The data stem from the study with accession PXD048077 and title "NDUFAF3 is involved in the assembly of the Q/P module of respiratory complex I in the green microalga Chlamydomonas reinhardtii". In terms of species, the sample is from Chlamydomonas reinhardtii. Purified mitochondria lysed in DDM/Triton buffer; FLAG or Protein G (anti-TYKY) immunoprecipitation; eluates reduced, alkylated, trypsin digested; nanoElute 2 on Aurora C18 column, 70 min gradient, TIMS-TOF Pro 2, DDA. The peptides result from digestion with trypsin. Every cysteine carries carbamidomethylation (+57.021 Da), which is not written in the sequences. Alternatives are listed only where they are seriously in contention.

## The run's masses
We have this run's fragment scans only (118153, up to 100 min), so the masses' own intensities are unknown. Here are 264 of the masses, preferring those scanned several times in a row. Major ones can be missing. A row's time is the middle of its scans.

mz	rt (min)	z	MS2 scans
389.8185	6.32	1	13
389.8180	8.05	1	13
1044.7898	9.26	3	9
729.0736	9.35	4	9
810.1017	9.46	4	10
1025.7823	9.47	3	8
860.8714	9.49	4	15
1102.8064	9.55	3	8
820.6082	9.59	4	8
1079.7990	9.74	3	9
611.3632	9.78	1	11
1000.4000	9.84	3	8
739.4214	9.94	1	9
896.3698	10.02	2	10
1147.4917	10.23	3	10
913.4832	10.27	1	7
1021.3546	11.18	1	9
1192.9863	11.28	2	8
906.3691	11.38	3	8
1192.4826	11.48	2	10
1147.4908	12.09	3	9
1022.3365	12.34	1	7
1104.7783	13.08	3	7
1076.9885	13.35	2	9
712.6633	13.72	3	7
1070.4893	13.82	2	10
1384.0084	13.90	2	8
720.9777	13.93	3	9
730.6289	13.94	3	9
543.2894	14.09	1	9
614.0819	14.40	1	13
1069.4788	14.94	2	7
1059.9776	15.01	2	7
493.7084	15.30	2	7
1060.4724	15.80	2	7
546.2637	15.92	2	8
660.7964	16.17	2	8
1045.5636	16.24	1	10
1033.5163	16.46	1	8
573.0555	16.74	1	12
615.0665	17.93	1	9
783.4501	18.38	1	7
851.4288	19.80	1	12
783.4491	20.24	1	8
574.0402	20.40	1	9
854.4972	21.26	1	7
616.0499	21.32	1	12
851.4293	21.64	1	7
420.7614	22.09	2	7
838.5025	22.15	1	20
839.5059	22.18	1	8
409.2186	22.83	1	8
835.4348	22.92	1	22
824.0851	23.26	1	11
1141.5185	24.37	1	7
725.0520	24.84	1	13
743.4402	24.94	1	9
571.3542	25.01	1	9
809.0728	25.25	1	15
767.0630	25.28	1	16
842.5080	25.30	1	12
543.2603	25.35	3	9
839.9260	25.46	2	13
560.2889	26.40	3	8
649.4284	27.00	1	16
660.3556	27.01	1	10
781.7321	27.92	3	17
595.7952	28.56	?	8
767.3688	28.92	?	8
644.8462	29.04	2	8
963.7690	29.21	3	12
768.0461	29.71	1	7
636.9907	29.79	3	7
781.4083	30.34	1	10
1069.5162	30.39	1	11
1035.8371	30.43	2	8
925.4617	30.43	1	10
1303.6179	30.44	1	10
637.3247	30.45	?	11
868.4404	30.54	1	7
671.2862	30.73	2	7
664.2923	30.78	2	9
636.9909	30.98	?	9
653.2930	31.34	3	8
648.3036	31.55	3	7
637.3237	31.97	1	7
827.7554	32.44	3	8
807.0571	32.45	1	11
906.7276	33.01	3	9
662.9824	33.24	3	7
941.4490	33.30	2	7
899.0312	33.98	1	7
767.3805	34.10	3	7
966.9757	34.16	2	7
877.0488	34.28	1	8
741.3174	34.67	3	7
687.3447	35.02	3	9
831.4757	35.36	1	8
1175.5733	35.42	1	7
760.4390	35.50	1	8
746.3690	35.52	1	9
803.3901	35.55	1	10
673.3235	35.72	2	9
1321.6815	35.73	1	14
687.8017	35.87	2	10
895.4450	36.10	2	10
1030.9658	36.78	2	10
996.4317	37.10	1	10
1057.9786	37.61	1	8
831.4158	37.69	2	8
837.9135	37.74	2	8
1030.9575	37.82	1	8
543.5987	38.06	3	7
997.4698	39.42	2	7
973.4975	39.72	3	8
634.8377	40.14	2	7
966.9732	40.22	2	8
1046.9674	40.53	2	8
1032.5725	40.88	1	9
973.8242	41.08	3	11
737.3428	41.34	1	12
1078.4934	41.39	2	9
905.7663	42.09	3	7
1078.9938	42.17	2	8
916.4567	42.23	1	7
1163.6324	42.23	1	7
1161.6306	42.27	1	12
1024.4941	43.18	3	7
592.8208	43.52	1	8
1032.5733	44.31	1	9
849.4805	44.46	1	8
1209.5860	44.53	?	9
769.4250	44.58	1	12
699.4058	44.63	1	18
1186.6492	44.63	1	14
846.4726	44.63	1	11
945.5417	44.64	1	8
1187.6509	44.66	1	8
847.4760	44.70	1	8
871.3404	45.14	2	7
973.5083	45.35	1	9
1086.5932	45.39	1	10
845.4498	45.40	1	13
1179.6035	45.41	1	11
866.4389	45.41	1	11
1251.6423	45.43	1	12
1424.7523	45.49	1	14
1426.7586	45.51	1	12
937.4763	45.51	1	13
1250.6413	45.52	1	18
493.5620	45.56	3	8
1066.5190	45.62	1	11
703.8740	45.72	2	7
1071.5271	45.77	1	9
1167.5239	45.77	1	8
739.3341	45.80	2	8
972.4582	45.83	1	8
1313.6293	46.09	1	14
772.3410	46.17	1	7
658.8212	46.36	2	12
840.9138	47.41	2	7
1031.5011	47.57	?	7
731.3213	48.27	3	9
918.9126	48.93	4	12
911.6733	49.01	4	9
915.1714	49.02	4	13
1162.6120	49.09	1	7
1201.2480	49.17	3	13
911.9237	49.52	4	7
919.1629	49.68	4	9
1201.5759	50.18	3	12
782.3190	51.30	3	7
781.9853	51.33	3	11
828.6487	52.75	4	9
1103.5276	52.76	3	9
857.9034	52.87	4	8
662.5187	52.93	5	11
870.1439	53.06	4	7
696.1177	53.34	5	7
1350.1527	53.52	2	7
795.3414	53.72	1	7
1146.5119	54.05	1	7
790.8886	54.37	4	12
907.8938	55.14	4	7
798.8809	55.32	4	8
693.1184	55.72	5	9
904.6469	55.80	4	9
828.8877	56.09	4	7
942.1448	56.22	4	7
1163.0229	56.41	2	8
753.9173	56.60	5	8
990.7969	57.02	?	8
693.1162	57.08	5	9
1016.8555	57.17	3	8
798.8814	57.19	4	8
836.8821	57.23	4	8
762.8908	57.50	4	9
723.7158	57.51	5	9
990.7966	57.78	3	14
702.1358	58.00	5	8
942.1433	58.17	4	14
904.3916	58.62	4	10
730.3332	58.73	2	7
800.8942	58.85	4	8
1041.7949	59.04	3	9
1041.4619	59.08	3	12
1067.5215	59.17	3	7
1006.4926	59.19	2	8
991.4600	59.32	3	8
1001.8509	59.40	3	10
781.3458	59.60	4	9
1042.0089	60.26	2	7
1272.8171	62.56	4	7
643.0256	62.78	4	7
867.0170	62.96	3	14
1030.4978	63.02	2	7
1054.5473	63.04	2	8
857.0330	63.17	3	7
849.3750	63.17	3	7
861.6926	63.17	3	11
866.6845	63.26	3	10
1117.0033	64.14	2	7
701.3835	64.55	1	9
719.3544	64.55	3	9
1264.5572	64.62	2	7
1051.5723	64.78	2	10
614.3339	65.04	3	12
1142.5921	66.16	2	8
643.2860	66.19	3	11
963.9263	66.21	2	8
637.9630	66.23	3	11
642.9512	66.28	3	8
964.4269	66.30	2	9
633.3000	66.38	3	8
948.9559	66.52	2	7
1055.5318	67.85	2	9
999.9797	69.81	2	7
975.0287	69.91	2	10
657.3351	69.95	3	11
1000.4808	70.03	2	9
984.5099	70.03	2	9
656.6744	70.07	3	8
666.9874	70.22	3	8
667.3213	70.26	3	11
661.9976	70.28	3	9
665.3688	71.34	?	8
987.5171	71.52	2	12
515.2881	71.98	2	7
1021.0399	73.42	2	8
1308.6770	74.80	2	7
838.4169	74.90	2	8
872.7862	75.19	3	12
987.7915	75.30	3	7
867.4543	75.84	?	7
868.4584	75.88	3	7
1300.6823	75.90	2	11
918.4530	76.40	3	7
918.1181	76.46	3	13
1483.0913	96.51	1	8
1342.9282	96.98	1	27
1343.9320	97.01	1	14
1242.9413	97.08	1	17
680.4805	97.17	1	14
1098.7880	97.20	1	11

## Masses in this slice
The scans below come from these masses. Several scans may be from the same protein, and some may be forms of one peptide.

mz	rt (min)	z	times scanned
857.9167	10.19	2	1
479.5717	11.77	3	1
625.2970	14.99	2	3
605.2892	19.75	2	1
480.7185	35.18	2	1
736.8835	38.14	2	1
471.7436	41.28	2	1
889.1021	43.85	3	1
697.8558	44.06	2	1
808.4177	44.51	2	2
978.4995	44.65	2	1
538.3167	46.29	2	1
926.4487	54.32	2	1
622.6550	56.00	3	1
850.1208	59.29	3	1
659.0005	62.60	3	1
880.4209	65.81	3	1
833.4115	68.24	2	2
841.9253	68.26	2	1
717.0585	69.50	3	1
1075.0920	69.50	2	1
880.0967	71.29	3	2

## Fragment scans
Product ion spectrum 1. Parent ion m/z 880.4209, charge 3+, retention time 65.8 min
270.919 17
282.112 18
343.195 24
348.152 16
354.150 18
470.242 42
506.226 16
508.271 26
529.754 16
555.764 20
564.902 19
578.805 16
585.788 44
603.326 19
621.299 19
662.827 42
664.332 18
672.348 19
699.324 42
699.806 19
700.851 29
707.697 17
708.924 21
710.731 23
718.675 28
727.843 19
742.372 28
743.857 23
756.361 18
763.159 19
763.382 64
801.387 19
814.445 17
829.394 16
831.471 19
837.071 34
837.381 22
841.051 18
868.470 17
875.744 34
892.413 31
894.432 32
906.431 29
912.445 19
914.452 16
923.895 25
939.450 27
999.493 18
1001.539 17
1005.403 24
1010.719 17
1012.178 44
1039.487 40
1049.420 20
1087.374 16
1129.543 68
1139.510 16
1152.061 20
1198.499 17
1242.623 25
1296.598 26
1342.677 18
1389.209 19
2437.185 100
Proposed peptide: AYHEQLSVAEITN[Deamidated]AAFEPASMMVK at M+1, low
Annotation: 763.38 = y7; 699.32 = y13^2+; 662.83 = b12-H2O^2+; 1039.49 = y9; 892.41 = y8; 508.27 = y4; 1296.60 = y12; 555.76 = y10^2+; 801.39 = a7; 756.36 = b14-NH3^2+; 354.15 = b3-H2O; 999.49 = b9; 1342.68 = b12; 829.39 = b7

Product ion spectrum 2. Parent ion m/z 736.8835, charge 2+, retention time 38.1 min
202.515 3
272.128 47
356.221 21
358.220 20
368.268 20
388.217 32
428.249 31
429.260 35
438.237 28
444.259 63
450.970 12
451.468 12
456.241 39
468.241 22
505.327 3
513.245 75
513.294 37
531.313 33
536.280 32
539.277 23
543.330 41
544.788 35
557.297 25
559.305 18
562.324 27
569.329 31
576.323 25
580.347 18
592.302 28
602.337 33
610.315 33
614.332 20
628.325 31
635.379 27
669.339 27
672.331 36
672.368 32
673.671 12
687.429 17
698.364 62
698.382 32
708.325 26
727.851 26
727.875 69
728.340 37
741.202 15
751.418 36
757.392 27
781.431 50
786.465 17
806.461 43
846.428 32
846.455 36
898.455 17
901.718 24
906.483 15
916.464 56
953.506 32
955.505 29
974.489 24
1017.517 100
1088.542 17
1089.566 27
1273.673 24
Proposed peptide: EAALATAFGKPIHM[Oxidation], high
Annotation: 1017.52 = y9; 513.25 = y4; 727.88 = prec-H2O^2+; 698.36 = y6; 916.46 = y8; 781.43 = y7-CH4SO; 272.13 = b3; 456.24 = b5; 544.79 = y10^2+; 610.32 = b7-H2O; 672.37 = y13^2+; 428.25 = a5; 628.33 = b7; 438.24 = b5-H2O; 757.39 = b8-H2O; 557.30 = b6; 539.28 = b6-H2O; 1088.54 = y10

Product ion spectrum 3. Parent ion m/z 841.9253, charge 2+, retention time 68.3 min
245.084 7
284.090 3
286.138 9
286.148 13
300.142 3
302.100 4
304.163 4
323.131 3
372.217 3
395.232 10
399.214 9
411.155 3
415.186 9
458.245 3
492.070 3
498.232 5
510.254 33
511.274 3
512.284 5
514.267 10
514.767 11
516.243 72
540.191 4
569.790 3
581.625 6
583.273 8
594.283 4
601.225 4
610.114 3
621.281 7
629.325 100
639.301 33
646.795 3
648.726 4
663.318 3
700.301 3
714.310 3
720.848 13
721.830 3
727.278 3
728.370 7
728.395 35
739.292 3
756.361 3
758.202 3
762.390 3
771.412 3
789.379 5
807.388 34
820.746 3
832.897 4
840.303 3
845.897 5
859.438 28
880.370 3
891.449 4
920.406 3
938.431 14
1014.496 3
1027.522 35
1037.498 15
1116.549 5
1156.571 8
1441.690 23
Proposed peptide: QILGDEPAMVLPDER, high
Annotation: 629.33 = y5; 516.24 = y4; 728.40 = y6; 1027.52 = y9; 807.39 = b8-NH3; 639.30 = b6-NH3; 510.25 = b5-NH3; 859.44 = y7; 1441.69 = y13; 1037.50 = b10-NH3; 938.43 = b9-NH3; 286.15 = y2-H2O; 514.77 = y9^2+ 13C; 514.27 = y9^2+; 395.23 = b4-NH3; 415.19 = internal-LGDE; 286.14 = internal-LGD; 1156.57 = y10; 498.23 = y4-H2O; 302.10 = internal-GDE; 304.16 = y2; 284.09 = internal-GDE-H2O; 569.79 = y10-H2O^2+

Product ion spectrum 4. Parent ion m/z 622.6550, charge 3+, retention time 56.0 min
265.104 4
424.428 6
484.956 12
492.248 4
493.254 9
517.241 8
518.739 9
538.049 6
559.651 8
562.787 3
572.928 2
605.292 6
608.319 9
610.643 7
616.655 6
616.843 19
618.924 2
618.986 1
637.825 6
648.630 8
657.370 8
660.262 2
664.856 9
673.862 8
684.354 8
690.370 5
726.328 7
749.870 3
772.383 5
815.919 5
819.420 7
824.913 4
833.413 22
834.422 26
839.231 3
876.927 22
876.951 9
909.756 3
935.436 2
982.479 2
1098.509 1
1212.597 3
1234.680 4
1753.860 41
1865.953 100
Proposed peptide: LSGDFNPLHIDPQVSAR, fairly high
Annotation: 833.41 = y15^2+; 876.93 = y16^2+; 616.84 = y11^2+; 664.86 = y12-H2O^2+; 608.32 = y11-NH3^2+; 673.86 = y12^2+; 657.37 = y6; 605.29 = b11^2+; 616.66 = prec-H2O^3+; 772.38 = y7; 824.91 = y15-NH3^2+

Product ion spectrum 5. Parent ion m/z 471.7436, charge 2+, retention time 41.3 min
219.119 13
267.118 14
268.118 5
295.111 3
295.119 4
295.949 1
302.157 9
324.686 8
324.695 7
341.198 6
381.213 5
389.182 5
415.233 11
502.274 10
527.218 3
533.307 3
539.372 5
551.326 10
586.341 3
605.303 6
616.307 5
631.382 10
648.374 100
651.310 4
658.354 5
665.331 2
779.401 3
Proposed peptide: YMPGIFSK, fairly high
Annotation: 648.37 = y6; 267.12 = a2; 415.23 = internal-PGIF; 551.33 = y5; 324.69 = y6^2+; 381.21 = y3; 295.11 = b2; 779.40 = y7; 533.31 = y5-H2O

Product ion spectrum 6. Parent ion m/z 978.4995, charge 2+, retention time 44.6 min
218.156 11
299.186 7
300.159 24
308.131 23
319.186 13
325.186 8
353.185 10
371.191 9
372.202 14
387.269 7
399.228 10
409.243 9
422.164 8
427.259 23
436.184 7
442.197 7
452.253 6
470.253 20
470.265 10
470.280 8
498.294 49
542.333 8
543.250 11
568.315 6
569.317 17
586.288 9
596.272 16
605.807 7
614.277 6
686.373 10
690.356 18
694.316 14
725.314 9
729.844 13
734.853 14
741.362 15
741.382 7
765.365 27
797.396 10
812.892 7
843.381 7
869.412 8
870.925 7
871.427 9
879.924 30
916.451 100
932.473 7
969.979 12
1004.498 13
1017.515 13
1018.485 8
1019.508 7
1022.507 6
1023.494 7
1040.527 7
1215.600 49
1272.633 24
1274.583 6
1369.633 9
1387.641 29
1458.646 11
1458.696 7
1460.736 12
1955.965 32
Proposed peptide: VVVEAAN[Deamidated]GPTTPEGDMVLR, high
Annotation: 916.45 = y8; 498.29 = b5; 1215.60 = y11; 1955.97 = prec; 1387.64 = y13; 765.37 = y15^2+; 1272.63 = y12; 427.26 = b4; 690.36 = y6; 694.32 = y13^2+; 729.84 = y14^2+; 1017.52 = y9; 969.98 = prec-NH3^2+; 1369.63 = y13-H2O; 409.24 = b4-H2O; 371.19 = internal-VEAA; 871.43 = y17-NH3^2+ 13C; 387.27 = y3; 870.93 = y17-NH3^2+; 1040.53 = b11; 1458.70 = y14; 1023.49 = b11-NH3; 741.38 = b8; 1022.51 = b11-H2O

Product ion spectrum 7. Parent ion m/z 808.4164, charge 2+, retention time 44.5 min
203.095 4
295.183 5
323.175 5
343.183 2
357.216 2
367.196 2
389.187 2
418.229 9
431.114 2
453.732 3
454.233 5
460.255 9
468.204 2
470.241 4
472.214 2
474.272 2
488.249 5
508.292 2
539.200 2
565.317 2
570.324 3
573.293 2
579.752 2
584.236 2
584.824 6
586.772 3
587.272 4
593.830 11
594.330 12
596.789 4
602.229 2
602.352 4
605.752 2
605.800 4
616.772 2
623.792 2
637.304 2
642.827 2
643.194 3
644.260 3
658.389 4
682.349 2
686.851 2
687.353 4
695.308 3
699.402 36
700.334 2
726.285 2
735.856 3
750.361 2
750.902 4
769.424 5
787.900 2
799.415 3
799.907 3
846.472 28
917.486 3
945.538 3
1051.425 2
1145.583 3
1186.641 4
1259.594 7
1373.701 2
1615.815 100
Proposed peptide: N[Deamidated]KLN[Deamidated]DLEEALQQAK, low
Annotation: 1615.82 = prec; 1259.59 = y11; 769.42 = y7-H2O; 454.23 = b4-H2O; 587.27 = b5; 658.39 = y6; 750.90 = y13^2+; 799.91 = prec-NH3^2+; 799.42 = prec-H2O^2+; 570.32 = y5-NH3; 357.22 = b3; 682.35 = b6-H2O; 686.85 = y12^2+; 474.27 = y4

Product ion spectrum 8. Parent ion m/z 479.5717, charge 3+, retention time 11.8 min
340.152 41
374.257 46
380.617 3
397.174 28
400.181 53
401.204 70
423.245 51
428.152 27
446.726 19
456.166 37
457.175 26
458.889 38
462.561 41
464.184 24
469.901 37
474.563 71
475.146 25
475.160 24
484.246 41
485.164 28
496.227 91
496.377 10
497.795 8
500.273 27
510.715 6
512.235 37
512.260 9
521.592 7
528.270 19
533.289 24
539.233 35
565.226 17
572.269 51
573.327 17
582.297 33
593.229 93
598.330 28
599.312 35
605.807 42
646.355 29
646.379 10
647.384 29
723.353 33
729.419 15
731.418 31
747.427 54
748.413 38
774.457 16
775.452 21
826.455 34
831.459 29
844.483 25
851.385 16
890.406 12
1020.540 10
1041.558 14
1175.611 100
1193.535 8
Proposed peptide: TCHGHPTLSEAVK, high
Annotation: 1175.61 = y11; 593.23 = b5; 496.23 = b9^2+; 401.20 = internal-LSEA; 747.43 = y7; 456.17 = b4; 826.46 = y8-H2O; 844.48 = y8; 533.29 = y5; 528.27 = internal-PTLSE; 729.42 = y7-H2O; 646.38 = y6; 1020.54 = y10-H2O

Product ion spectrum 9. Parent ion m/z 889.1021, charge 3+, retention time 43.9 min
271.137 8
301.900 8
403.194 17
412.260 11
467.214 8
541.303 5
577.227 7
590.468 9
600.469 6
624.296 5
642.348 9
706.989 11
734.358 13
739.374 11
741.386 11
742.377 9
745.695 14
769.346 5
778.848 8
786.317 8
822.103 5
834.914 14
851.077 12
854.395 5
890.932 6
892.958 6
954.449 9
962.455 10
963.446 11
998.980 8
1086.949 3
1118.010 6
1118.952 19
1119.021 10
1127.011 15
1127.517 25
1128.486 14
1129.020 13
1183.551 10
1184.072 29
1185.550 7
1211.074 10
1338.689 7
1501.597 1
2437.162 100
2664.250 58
Proposed peptide: VQALEEANNDLEN[Deamidated]KIQDWYDKK at M+1, low; VQALEEANN[Deamidated]DLEN[Deamidated]KIQDWYDKK, very low; VQALEEAN[Deamidated]NDLEN[Deamidated]KIQDWYDKK, very low; VQALEEANN[Deamidated]DLENKIQ[Deamidated]DWYDKK, very low
Annotation under the best match: 2437.16 = y20; 1127.52 = y18^2+ 13C; 1127.01 = y18^2+; 734.36 = y11^2+; 1129.02 = b19-H2O^2+; 741.39 = b7; 739.37 = y5; 412.26 = b4; 963.45 = b17^2+; 962.46 = y15^2+; 1183.55 = y19^2+; 954.45 = b17-H2O^2+; 1338.69 = y10; 1118.01 = y18-H2O^2+; 541.30 = b5; 854.40 = y6

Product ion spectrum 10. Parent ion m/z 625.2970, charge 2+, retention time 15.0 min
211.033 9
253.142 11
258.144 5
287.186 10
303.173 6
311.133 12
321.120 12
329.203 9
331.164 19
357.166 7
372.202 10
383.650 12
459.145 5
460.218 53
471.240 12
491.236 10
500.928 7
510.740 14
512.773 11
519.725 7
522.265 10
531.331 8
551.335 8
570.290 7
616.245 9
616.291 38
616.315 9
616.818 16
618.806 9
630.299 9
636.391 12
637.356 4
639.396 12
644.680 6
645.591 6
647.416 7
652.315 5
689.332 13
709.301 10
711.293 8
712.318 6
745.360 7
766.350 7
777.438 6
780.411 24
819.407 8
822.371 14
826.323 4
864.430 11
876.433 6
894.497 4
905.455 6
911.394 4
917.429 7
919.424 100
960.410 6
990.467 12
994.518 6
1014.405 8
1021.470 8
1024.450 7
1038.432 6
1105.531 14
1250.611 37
Proposed peptide: GTATPGNEAEFR, fairly high
Annotation: 919.42 = y8; 460.22 = y8^2+; 616.29 = prec-H2O^2+; 331.16 = b4; 822.37 = y7; 510.74 = y9^2+; 522.27 = y4; 711.29 = b8-NH3

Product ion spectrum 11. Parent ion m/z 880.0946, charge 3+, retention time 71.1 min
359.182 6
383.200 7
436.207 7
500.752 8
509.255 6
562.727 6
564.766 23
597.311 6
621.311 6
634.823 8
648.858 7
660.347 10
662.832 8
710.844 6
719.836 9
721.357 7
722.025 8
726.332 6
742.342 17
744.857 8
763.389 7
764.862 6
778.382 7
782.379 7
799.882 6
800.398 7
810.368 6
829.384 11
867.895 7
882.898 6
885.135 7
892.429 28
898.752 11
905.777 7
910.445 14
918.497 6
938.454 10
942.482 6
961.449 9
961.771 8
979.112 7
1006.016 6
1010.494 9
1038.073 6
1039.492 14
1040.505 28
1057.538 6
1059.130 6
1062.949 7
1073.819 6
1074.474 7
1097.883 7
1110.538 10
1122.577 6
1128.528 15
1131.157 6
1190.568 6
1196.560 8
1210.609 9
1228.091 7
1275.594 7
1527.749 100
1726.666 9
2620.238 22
Proposed peptide: AYHEQLSVAEITN[Deamidated]AAFEPASMMVK, low; AYHEQLSVAEITNAAFEPASMMVK at M+1, very low
The extra dalton could be deamidation or an isotope peak.
Annotation under the best match: 892.43 = y8; 564.77 = b10^2+; 742.34 = b6; 1128.53 = b10; 910.45 = b8-H2O; 1039.49 = y9; 829.38 = b7; 938.45 = b17^2+; 1110.54 = y10; 662.83 = b12-H2O^2+; 800.40 = b15^2+; 1275.59 = y23-NH3^2+; 763.39 = y7; 764.86 = b14^2+; 621.31 = b11^2+

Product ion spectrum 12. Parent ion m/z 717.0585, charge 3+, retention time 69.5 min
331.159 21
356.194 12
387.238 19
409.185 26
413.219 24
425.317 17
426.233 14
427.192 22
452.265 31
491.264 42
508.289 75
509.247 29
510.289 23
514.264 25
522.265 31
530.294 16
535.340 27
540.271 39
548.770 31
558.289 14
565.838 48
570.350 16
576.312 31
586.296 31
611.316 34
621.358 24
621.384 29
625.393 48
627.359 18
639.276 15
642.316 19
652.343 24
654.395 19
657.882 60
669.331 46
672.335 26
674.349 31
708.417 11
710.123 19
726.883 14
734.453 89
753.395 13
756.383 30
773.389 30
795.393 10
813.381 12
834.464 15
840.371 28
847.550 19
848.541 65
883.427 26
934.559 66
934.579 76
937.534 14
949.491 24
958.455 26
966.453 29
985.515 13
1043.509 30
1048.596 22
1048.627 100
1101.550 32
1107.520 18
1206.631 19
Proposed peptide: STAAQVQSGATVNSLLLGIYR, fairly high
Annotation: 1048.63 = y9; 734.45 = y6; 934.58 = y8; 508.29 = y4; 565.84 = y10-NH3^2+; 669.33 = b7-NH3; 491.26 = y4-NH3; 540.27 = b6-H2O; 1101.55 = b12; 773.39 = b8; 621.38 = y5; 883.43 = b10-H2O; 331.16 = b4; 847.55 = y7; 530.29 = a6; 558.29 = b6; 356.19 = internal-QVQ; 813.38 = b9-NH3

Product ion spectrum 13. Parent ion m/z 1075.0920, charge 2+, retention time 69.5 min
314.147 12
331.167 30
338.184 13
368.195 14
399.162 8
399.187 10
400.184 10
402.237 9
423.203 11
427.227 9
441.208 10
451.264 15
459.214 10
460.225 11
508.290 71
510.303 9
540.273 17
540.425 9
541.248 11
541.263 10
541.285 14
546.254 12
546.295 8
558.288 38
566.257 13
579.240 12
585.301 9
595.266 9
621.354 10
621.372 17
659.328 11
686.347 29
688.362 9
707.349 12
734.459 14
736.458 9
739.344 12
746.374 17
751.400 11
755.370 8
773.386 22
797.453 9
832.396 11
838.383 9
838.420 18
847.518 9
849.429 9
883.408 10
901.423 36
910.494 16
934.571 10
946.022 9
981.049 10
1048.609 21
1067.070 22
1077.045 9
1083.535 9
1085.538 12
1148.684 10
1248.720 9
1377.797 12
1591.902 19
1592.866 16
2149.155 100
Same neutral mass as scan 12, at another charge and at about the same time. Recurring here: scan 12's b4, b6, b8, y4, y5, y6, y8 and y9.
Proposed peptide: STAAQVQSGATVNSLLLGIYR, high
Annotation: 2149.16 = prec; 508.29 = y4; 558.29 = b6; 901.42 = b10; 331.17 = b4; 686.35 = b7; 773.39 = b8; 1048.61 = y9; 1591.90 = y15; 540.27 = b6-H2O; 621.37 = y5; 451.26 = y3; 734.46 = y6; 338.18 = y2; 934.57 = y8; 459.21 = b5; 541.26 = b6-NH3; 441.21 = b5-H2O; 981.05 = y19^2+; 1248.72 = y11; 427.23 = internal-AQVQ; 1083.54 = b12-H2O; 755.37 = b8-H2O

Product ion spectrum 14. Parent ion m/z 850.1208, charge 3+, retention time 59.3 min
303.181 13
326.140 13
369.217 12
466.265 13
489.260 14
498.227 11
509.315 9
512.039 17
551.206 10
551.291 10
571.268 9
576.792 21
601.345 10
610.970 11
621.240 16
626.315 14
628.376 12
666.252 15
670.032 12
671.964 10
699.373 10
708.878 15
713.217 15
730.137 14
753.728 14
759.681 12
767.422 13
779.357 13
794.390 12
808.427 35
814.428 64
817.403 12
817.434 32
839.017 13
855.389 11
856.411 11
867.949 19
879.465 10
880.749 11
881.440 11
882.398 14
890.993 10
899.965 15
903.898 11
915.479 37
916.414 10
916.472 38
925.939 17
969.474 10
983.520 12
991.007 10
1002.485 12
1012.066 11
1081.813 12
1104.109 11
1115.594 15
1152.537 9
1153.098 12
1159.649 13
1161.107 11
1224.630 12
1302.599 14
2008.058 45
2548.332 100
Proposed peptide: INDPNSQAKPSPLASITGADVLDPK, fairly high
Annotation: 2548.33 = prec; 814.43 = y8; 915.48 = y9; 808.43 = b16-H2O^2+; 817.43 = b16^2+; 576.79 = b11^2+; 867.95 = b17^2+; 1115.59 = y11; 326.14 = b3-NH3; 466.27 = internal-PSPLA; 1153.10 = b23^2+; 369.22 = internal-SPLA; 1161.11 = y23^2+

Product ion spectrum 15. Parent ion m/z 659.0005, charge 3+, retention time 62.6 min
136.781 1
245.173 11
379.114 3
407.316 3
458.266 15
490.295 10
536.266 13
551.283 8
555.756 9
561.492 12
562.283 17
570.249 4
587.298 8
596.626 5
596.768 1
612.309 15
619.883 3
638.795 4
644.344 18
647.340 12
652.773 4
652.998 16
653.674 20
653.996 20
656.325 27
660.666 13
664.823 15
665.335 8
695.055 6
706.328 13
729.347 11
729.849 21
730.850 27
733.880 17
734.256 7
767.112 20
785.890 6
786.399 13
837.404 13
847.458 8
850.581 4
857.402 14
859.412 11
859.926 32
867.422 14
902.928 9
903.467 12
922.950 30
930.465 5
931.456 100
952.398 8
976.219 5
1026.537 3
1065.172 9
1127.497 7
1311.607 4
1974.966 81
Proposed peptide: LGSFLEQHSELFEVDPK, high
Annotation: 931.46 = y16^2+; 1974.97 = prec; 922.95 = y16-NH3^2+; 656.33 = y11-NH3^2+; 653.00 = prec-H2O^3+; 664.82 = y11^2+; 612.31 = b11-H2O^2+; 458.27 = y4; 857.40 = b15-H2O^2+; 647.34 = b6; 859.41 = y14^2+; 729.35 = y12^2+; 555.76 = b10-H2O^2+; 902.93 = y15^2+; 847.46 = y7; 587.30 = y5; 785.89 = y13^2+; 1311.61 = y11-NH3

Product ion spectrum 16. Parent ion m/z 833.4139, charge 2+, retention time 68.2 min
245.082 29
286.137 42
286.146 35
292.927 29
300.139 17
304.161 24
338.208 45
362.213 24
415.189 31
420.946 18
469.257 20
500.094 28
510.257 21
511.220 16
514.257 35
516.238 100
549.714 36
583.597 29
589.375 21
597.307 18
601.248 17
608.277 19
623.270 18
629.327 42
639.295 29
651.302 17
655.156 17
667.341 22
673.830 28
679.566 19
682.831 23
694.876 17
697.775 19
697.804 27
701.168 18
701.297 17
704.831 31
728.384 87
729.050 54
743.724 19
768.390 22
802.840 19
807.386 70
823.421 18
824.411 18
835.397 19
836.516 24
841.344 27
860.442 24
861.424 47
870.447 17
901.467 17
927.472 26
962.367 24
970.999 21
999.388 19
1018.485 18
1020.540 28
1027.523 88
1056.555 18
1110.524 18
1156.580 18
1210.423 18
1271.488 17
Compared with scan 3, this peptide measures about 17.02 Da lighter. Shared peaks include that scan's y2, y4, y5, y6, y9, y9^2+ and y10.
Proposed peptide: [Gln->pyro-Glu]-QILGDEPAMVLPDER, high
Annotation: 516.24 = y4; 1027.52 = y9; 728.38 = y6; 807.39 = b8; 338.21 = b3; 286.14 = internal-LGD; 629.33 = y5; 514.26 = y9^2+; 286.15 = y2-H2O; 639.30 = b6; 304.16 = y2; 510.26 = b5; 1156.58 = y10; 824.41 = prec-H2O^2+; 300.14 = internal-PAM

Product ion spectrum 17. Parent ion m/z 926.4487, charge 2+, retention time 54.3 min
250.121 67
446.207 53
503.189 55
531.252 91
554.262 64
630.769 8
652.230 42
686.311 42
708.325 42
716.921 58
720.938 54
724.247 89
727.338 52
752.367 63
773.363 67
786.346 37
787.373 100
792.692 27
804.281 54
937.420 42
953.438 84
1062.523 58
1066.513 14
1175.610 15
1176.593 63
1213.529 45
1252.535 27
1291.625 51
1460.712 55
Proposed peptide: NYNVADIYLPASPDGSR, fairly high
Annotation: 531.25 = y5; 953.44 = b8; 250.12 = a2; 1062.52 = y10; 1175.61 = y11; 1066.51 = b9

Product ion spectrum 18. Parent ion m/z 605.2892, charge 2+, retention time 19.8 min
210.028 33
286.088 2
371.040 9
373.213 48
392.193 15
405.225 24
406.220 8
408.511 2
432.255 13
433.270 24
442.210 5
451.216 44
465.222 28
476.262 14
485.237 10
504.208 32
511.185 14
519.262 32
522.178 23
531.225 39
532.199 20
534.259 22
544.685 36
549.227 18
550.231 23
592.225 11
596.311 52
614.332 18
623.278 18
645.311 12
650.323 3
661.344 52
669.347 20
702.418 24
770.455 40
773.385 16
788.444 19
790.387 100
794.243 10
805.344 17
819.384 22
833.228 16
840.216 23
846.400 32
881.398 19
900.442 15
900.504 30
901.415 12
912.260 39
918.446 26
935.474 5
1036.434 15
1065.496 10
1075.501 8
Proposed peptide: GSFQEGQAMVR, high
Annotation: 790.39 = y7; 661.34 = y6; 451.22 = y8-NH3^2+; 531.23 = b5-H2O; 918.45 = y8; 405.23 = y3; 532.20 = b5-NH3; 549.23 = b5; 805.34 = b8; 900.44 = y8-H2O; 476.26 = y4; 901.42 = y8-NH3; 1065.50 = y9

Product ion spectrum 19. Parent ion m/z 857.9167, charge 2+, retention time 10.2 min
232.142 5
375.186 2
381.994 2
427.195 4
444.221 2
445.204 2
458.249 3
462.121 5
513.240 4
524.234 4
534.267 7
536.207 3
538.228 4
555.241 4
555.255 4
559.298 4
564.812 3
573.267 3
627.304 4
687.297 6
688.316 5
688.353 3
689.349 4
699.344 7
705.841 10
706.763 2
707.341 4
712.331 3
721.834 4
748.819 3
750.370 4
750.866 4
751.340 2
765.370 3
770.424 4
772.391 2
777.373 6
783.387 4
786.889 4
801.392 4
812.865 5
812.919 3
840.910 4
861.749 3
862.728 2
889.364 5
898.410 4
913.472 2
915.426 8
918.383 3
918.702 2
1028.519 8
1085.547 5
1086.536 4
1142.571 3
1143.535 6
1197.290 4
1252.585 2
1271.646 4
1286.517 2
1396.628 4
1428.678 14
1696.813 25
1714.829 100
Proposed peptide: SGAAGTQGGLGGNQQQAGR, high
Annotation: 1714.83 = prec; 1428.68 = y15; 705.84 = y15-H2O^2+; 915.43 = y9; 1028.52 = y10; 777.37 = y17-NH3^2+; 687.30 = b9; 1085.55 = y11; 232.14 = y2; 898.41 = y9-NH3; 559.30 = y5; 750.87 = y16^2+ 13C; 555.26 = b7-H2O; 750.37 = y16^2+; 801.39 = y7; 627.30 = y13-NH3^2+; 427.20 = b6-H2O; 573.27 = b7; 1142.57 = y12; 445.20 = b6

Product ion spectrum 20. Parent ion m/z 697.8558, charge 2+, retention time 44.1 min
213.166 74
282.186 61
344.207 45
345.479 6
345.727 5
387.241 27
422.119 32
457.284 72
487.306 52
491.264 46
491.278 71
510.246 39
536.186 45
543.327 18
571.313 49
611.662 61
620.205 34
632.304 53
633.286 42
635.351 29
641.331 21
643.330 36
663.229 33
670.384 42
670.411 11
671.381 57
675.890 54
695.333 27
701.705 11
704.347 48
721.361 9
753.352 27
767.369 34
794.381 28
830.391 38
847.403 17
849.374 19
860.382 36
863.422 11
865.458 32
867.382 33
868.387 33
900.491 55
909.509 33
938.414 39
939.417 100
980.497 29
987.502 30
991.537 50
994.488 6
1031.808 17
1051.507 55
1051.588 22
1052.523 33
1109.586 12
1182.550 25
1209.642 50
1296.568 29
Proposed peptide: VLMLADGN[Deamidated]GQFTK, medium; VLMLADGNGQ[Deamidated]FTK, very low
The peaks do not settle the modification site.
Annotation under the best match: 457.28 = b4; 1051.51 = y10; 344.21 = b3; 938.41 = y9; 868.39 = y8 13C; 867.38 = y8; 695.33 = y6; 1182.55 = y11; 849.37 = y8-H2O

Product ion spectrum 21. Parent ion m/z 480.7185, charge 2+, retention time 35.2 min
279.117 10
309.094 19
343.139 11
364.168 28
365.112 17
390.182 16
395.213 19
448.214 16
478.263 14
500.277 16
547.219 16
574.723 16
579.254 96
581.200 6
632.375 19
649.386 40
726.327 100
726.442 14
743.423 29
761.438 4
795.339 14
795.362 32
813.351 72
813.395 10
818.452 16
Proposed peptide: FSFMAN[Deamidated]SR, fairly high
Annotation: 726.33 = y6; 579.25 = y5; 813.35 = y7; 364.17 = b3-H2O; 448.21 = y4; 795.34 = y7-H2O; 279.12 = internal-FM

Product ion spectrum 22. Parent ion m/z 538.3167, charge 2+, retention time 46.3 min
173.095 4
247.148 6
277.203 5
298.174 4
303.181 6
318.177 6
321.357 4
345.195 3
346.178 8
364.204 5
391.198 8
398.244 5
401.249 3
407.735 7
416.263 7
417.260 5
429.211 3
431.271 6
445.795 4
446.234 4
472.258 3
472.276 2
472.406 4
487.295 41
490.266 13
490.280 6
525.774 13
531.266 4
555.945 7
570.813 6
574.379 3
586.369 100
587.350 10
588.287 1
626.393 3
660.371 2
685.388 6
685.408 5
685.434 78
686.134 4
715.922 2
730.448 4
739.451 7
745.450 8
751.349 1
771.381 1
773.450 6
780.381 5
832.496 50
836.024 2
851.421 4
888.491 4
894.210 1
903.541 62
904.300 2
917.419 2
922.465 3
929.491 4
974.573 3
Proposed peptide: TAAFVVALQR, high
Annotation: 586.37 = y5; 685.43 = y6; 903.54 = y8; 832.50 = y7; 487.30 = y4; 490.27 = b5; 391.20 = b4; 416.26 = y3; 773.45 = b8; 303.18 = y2; 173.10 = b2; 472.26 = b5-H2O; 974.57 = y9; 660.37 = b7

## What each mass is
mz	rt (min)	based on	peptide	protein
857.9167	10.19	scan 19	SGAAGTQGGLGGNQQQAGR	Uncharacterized protein (A0A2K3DRF6)
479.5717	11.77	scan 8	TCHGHPTLSEAVK	Dihydrolipoyl dehydrogenase (A8J1T4)
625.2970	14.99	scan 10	GTATPGNEAEFR	Nucleoplasmin-like domain-containing protein (A0A2K3D658)
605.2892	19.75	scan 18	GSFQEGQAMVR	Uncharacterized protein (A8J0T8)
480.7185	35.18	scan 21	FSFMAN[Deamidated]SR	Dihydrolipoyl dehydrogenase (A8J1T4)
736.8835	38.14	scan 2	EAALATAFGKPIHM[Oxidation]	Dihydrolipoyl dehydrogenase (A8J1T4)
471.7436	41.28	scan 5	YMPGIFSK	Mitochondrial NADH:ubiquinone oxidoreductase 13 kDa subunit (Q6QIV9)
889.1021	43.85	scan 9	VQALEEANNDLEN[Deamidated]KIQDWYDKK at M+1 (only a guess)	-
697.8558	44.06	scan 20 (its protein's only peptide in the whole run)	VLMLADGN[Deamidated]GQFTK (uncertain)	Glutaredoxin-dependent peroxiredoxin (A8HPG8), if the peptide is right (rests on one peptide)
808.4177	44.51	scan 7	N[Deamidated]KLN[Deamidated]DLEEALQQAK (only a guess)	-
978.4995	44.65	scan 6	VVVEAAN[Deamidated]GPTTPEGDMVLR	Glutamate dehydrogenase (A0A2K3DS23)
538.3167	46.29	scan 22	TAAFVVALQR	Glutamate dehydrogenase (A0A2K3DS23)
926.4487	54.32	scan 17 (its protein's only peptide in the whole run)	NYNVADIYLPASPDGSR	adenylate kinase (A0A2K3DHS5) (rests on one peptide)
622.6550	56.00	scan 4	LSGDFNPLHIDPQVSAR	Uncharacterized protein (A0A2K3DRF6)
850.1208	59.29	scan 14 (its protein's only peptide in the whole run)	INDPNSQAKPSPLASITGADVLDPK	Holocytochrome c-type synthase (A8J5J2) (rests on one peptide)
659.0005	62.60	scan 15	LGSFLEQHSELFEVDPK	Nucleoplasmin-like domain-containing protein (A0A2K3D658)
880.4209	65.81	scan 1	AYHEQLSVAEITN[Deamidated]AAFEPASMMVK at M+1 (uncertain)	TUBA1 (or a close relative), if the peptide is right
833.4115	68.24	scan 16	[Gln->pyro-Glu]-QILGDEPAMVLPDER	Mitochondrial NADH:ubiquinone oxidoreductase 13 kDa subunit (Q6QIV9)
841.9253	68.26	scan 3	QILGDEPAMVLPDER	Mitochondrial NADH:ubiquinone oxidoreductase 13 kDa subunit (Q6QIV9)
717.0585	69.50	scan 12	STAAQVQSGATVNSLLLGIYR	ATP6
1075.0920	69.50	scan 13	STAAQVQSGATVNSLLLGIYR	ATP6
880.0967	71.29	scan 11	AYHEQLSVAEITN[Deamidated]AAFEPASMMVK (uncertain)	TUBA1 (or a close relative)

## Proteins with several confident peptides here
- Scans 2, 8 and 21: 3 peptides of Dihydrolipoyl dehydrogenase (CHLRE_18g749847v5, A8J1T4). These scans cover residues 414-421 and 476-502 of its 502 residues.
- Scans 3, 5 and 16: 2 peptides of Mitochondrial NADH:ubiquinone oxidoreductase 13 kDa subunit (CHLRE_03g204650v5, Q6QIV9). These scans cover residues 45-52 and 125-139 of its 142 residues.
- Scans 4 and 19: 2 peptides of Uncharacterized protein (CHLRE_06g308100v5, A0A2K3DRF6). These scans cover residues 59-77 and 228-244 of its 370 residues.
- Scans 6 and 22: 2 peptides of Glutamate dehydrogenase (CHLRE_05g232150v5, A0A2K3DS23). These scans cover residues 344-362 and 428-437 of its 448 residues.
- Scans 10 and 15: 2 peptides of Nucleoplasmin-like domain-containing protein (CHLRE_12g551050v5, A0A2K3D658). These scans cover residues 306-317 and 353-369 of its 382 residues.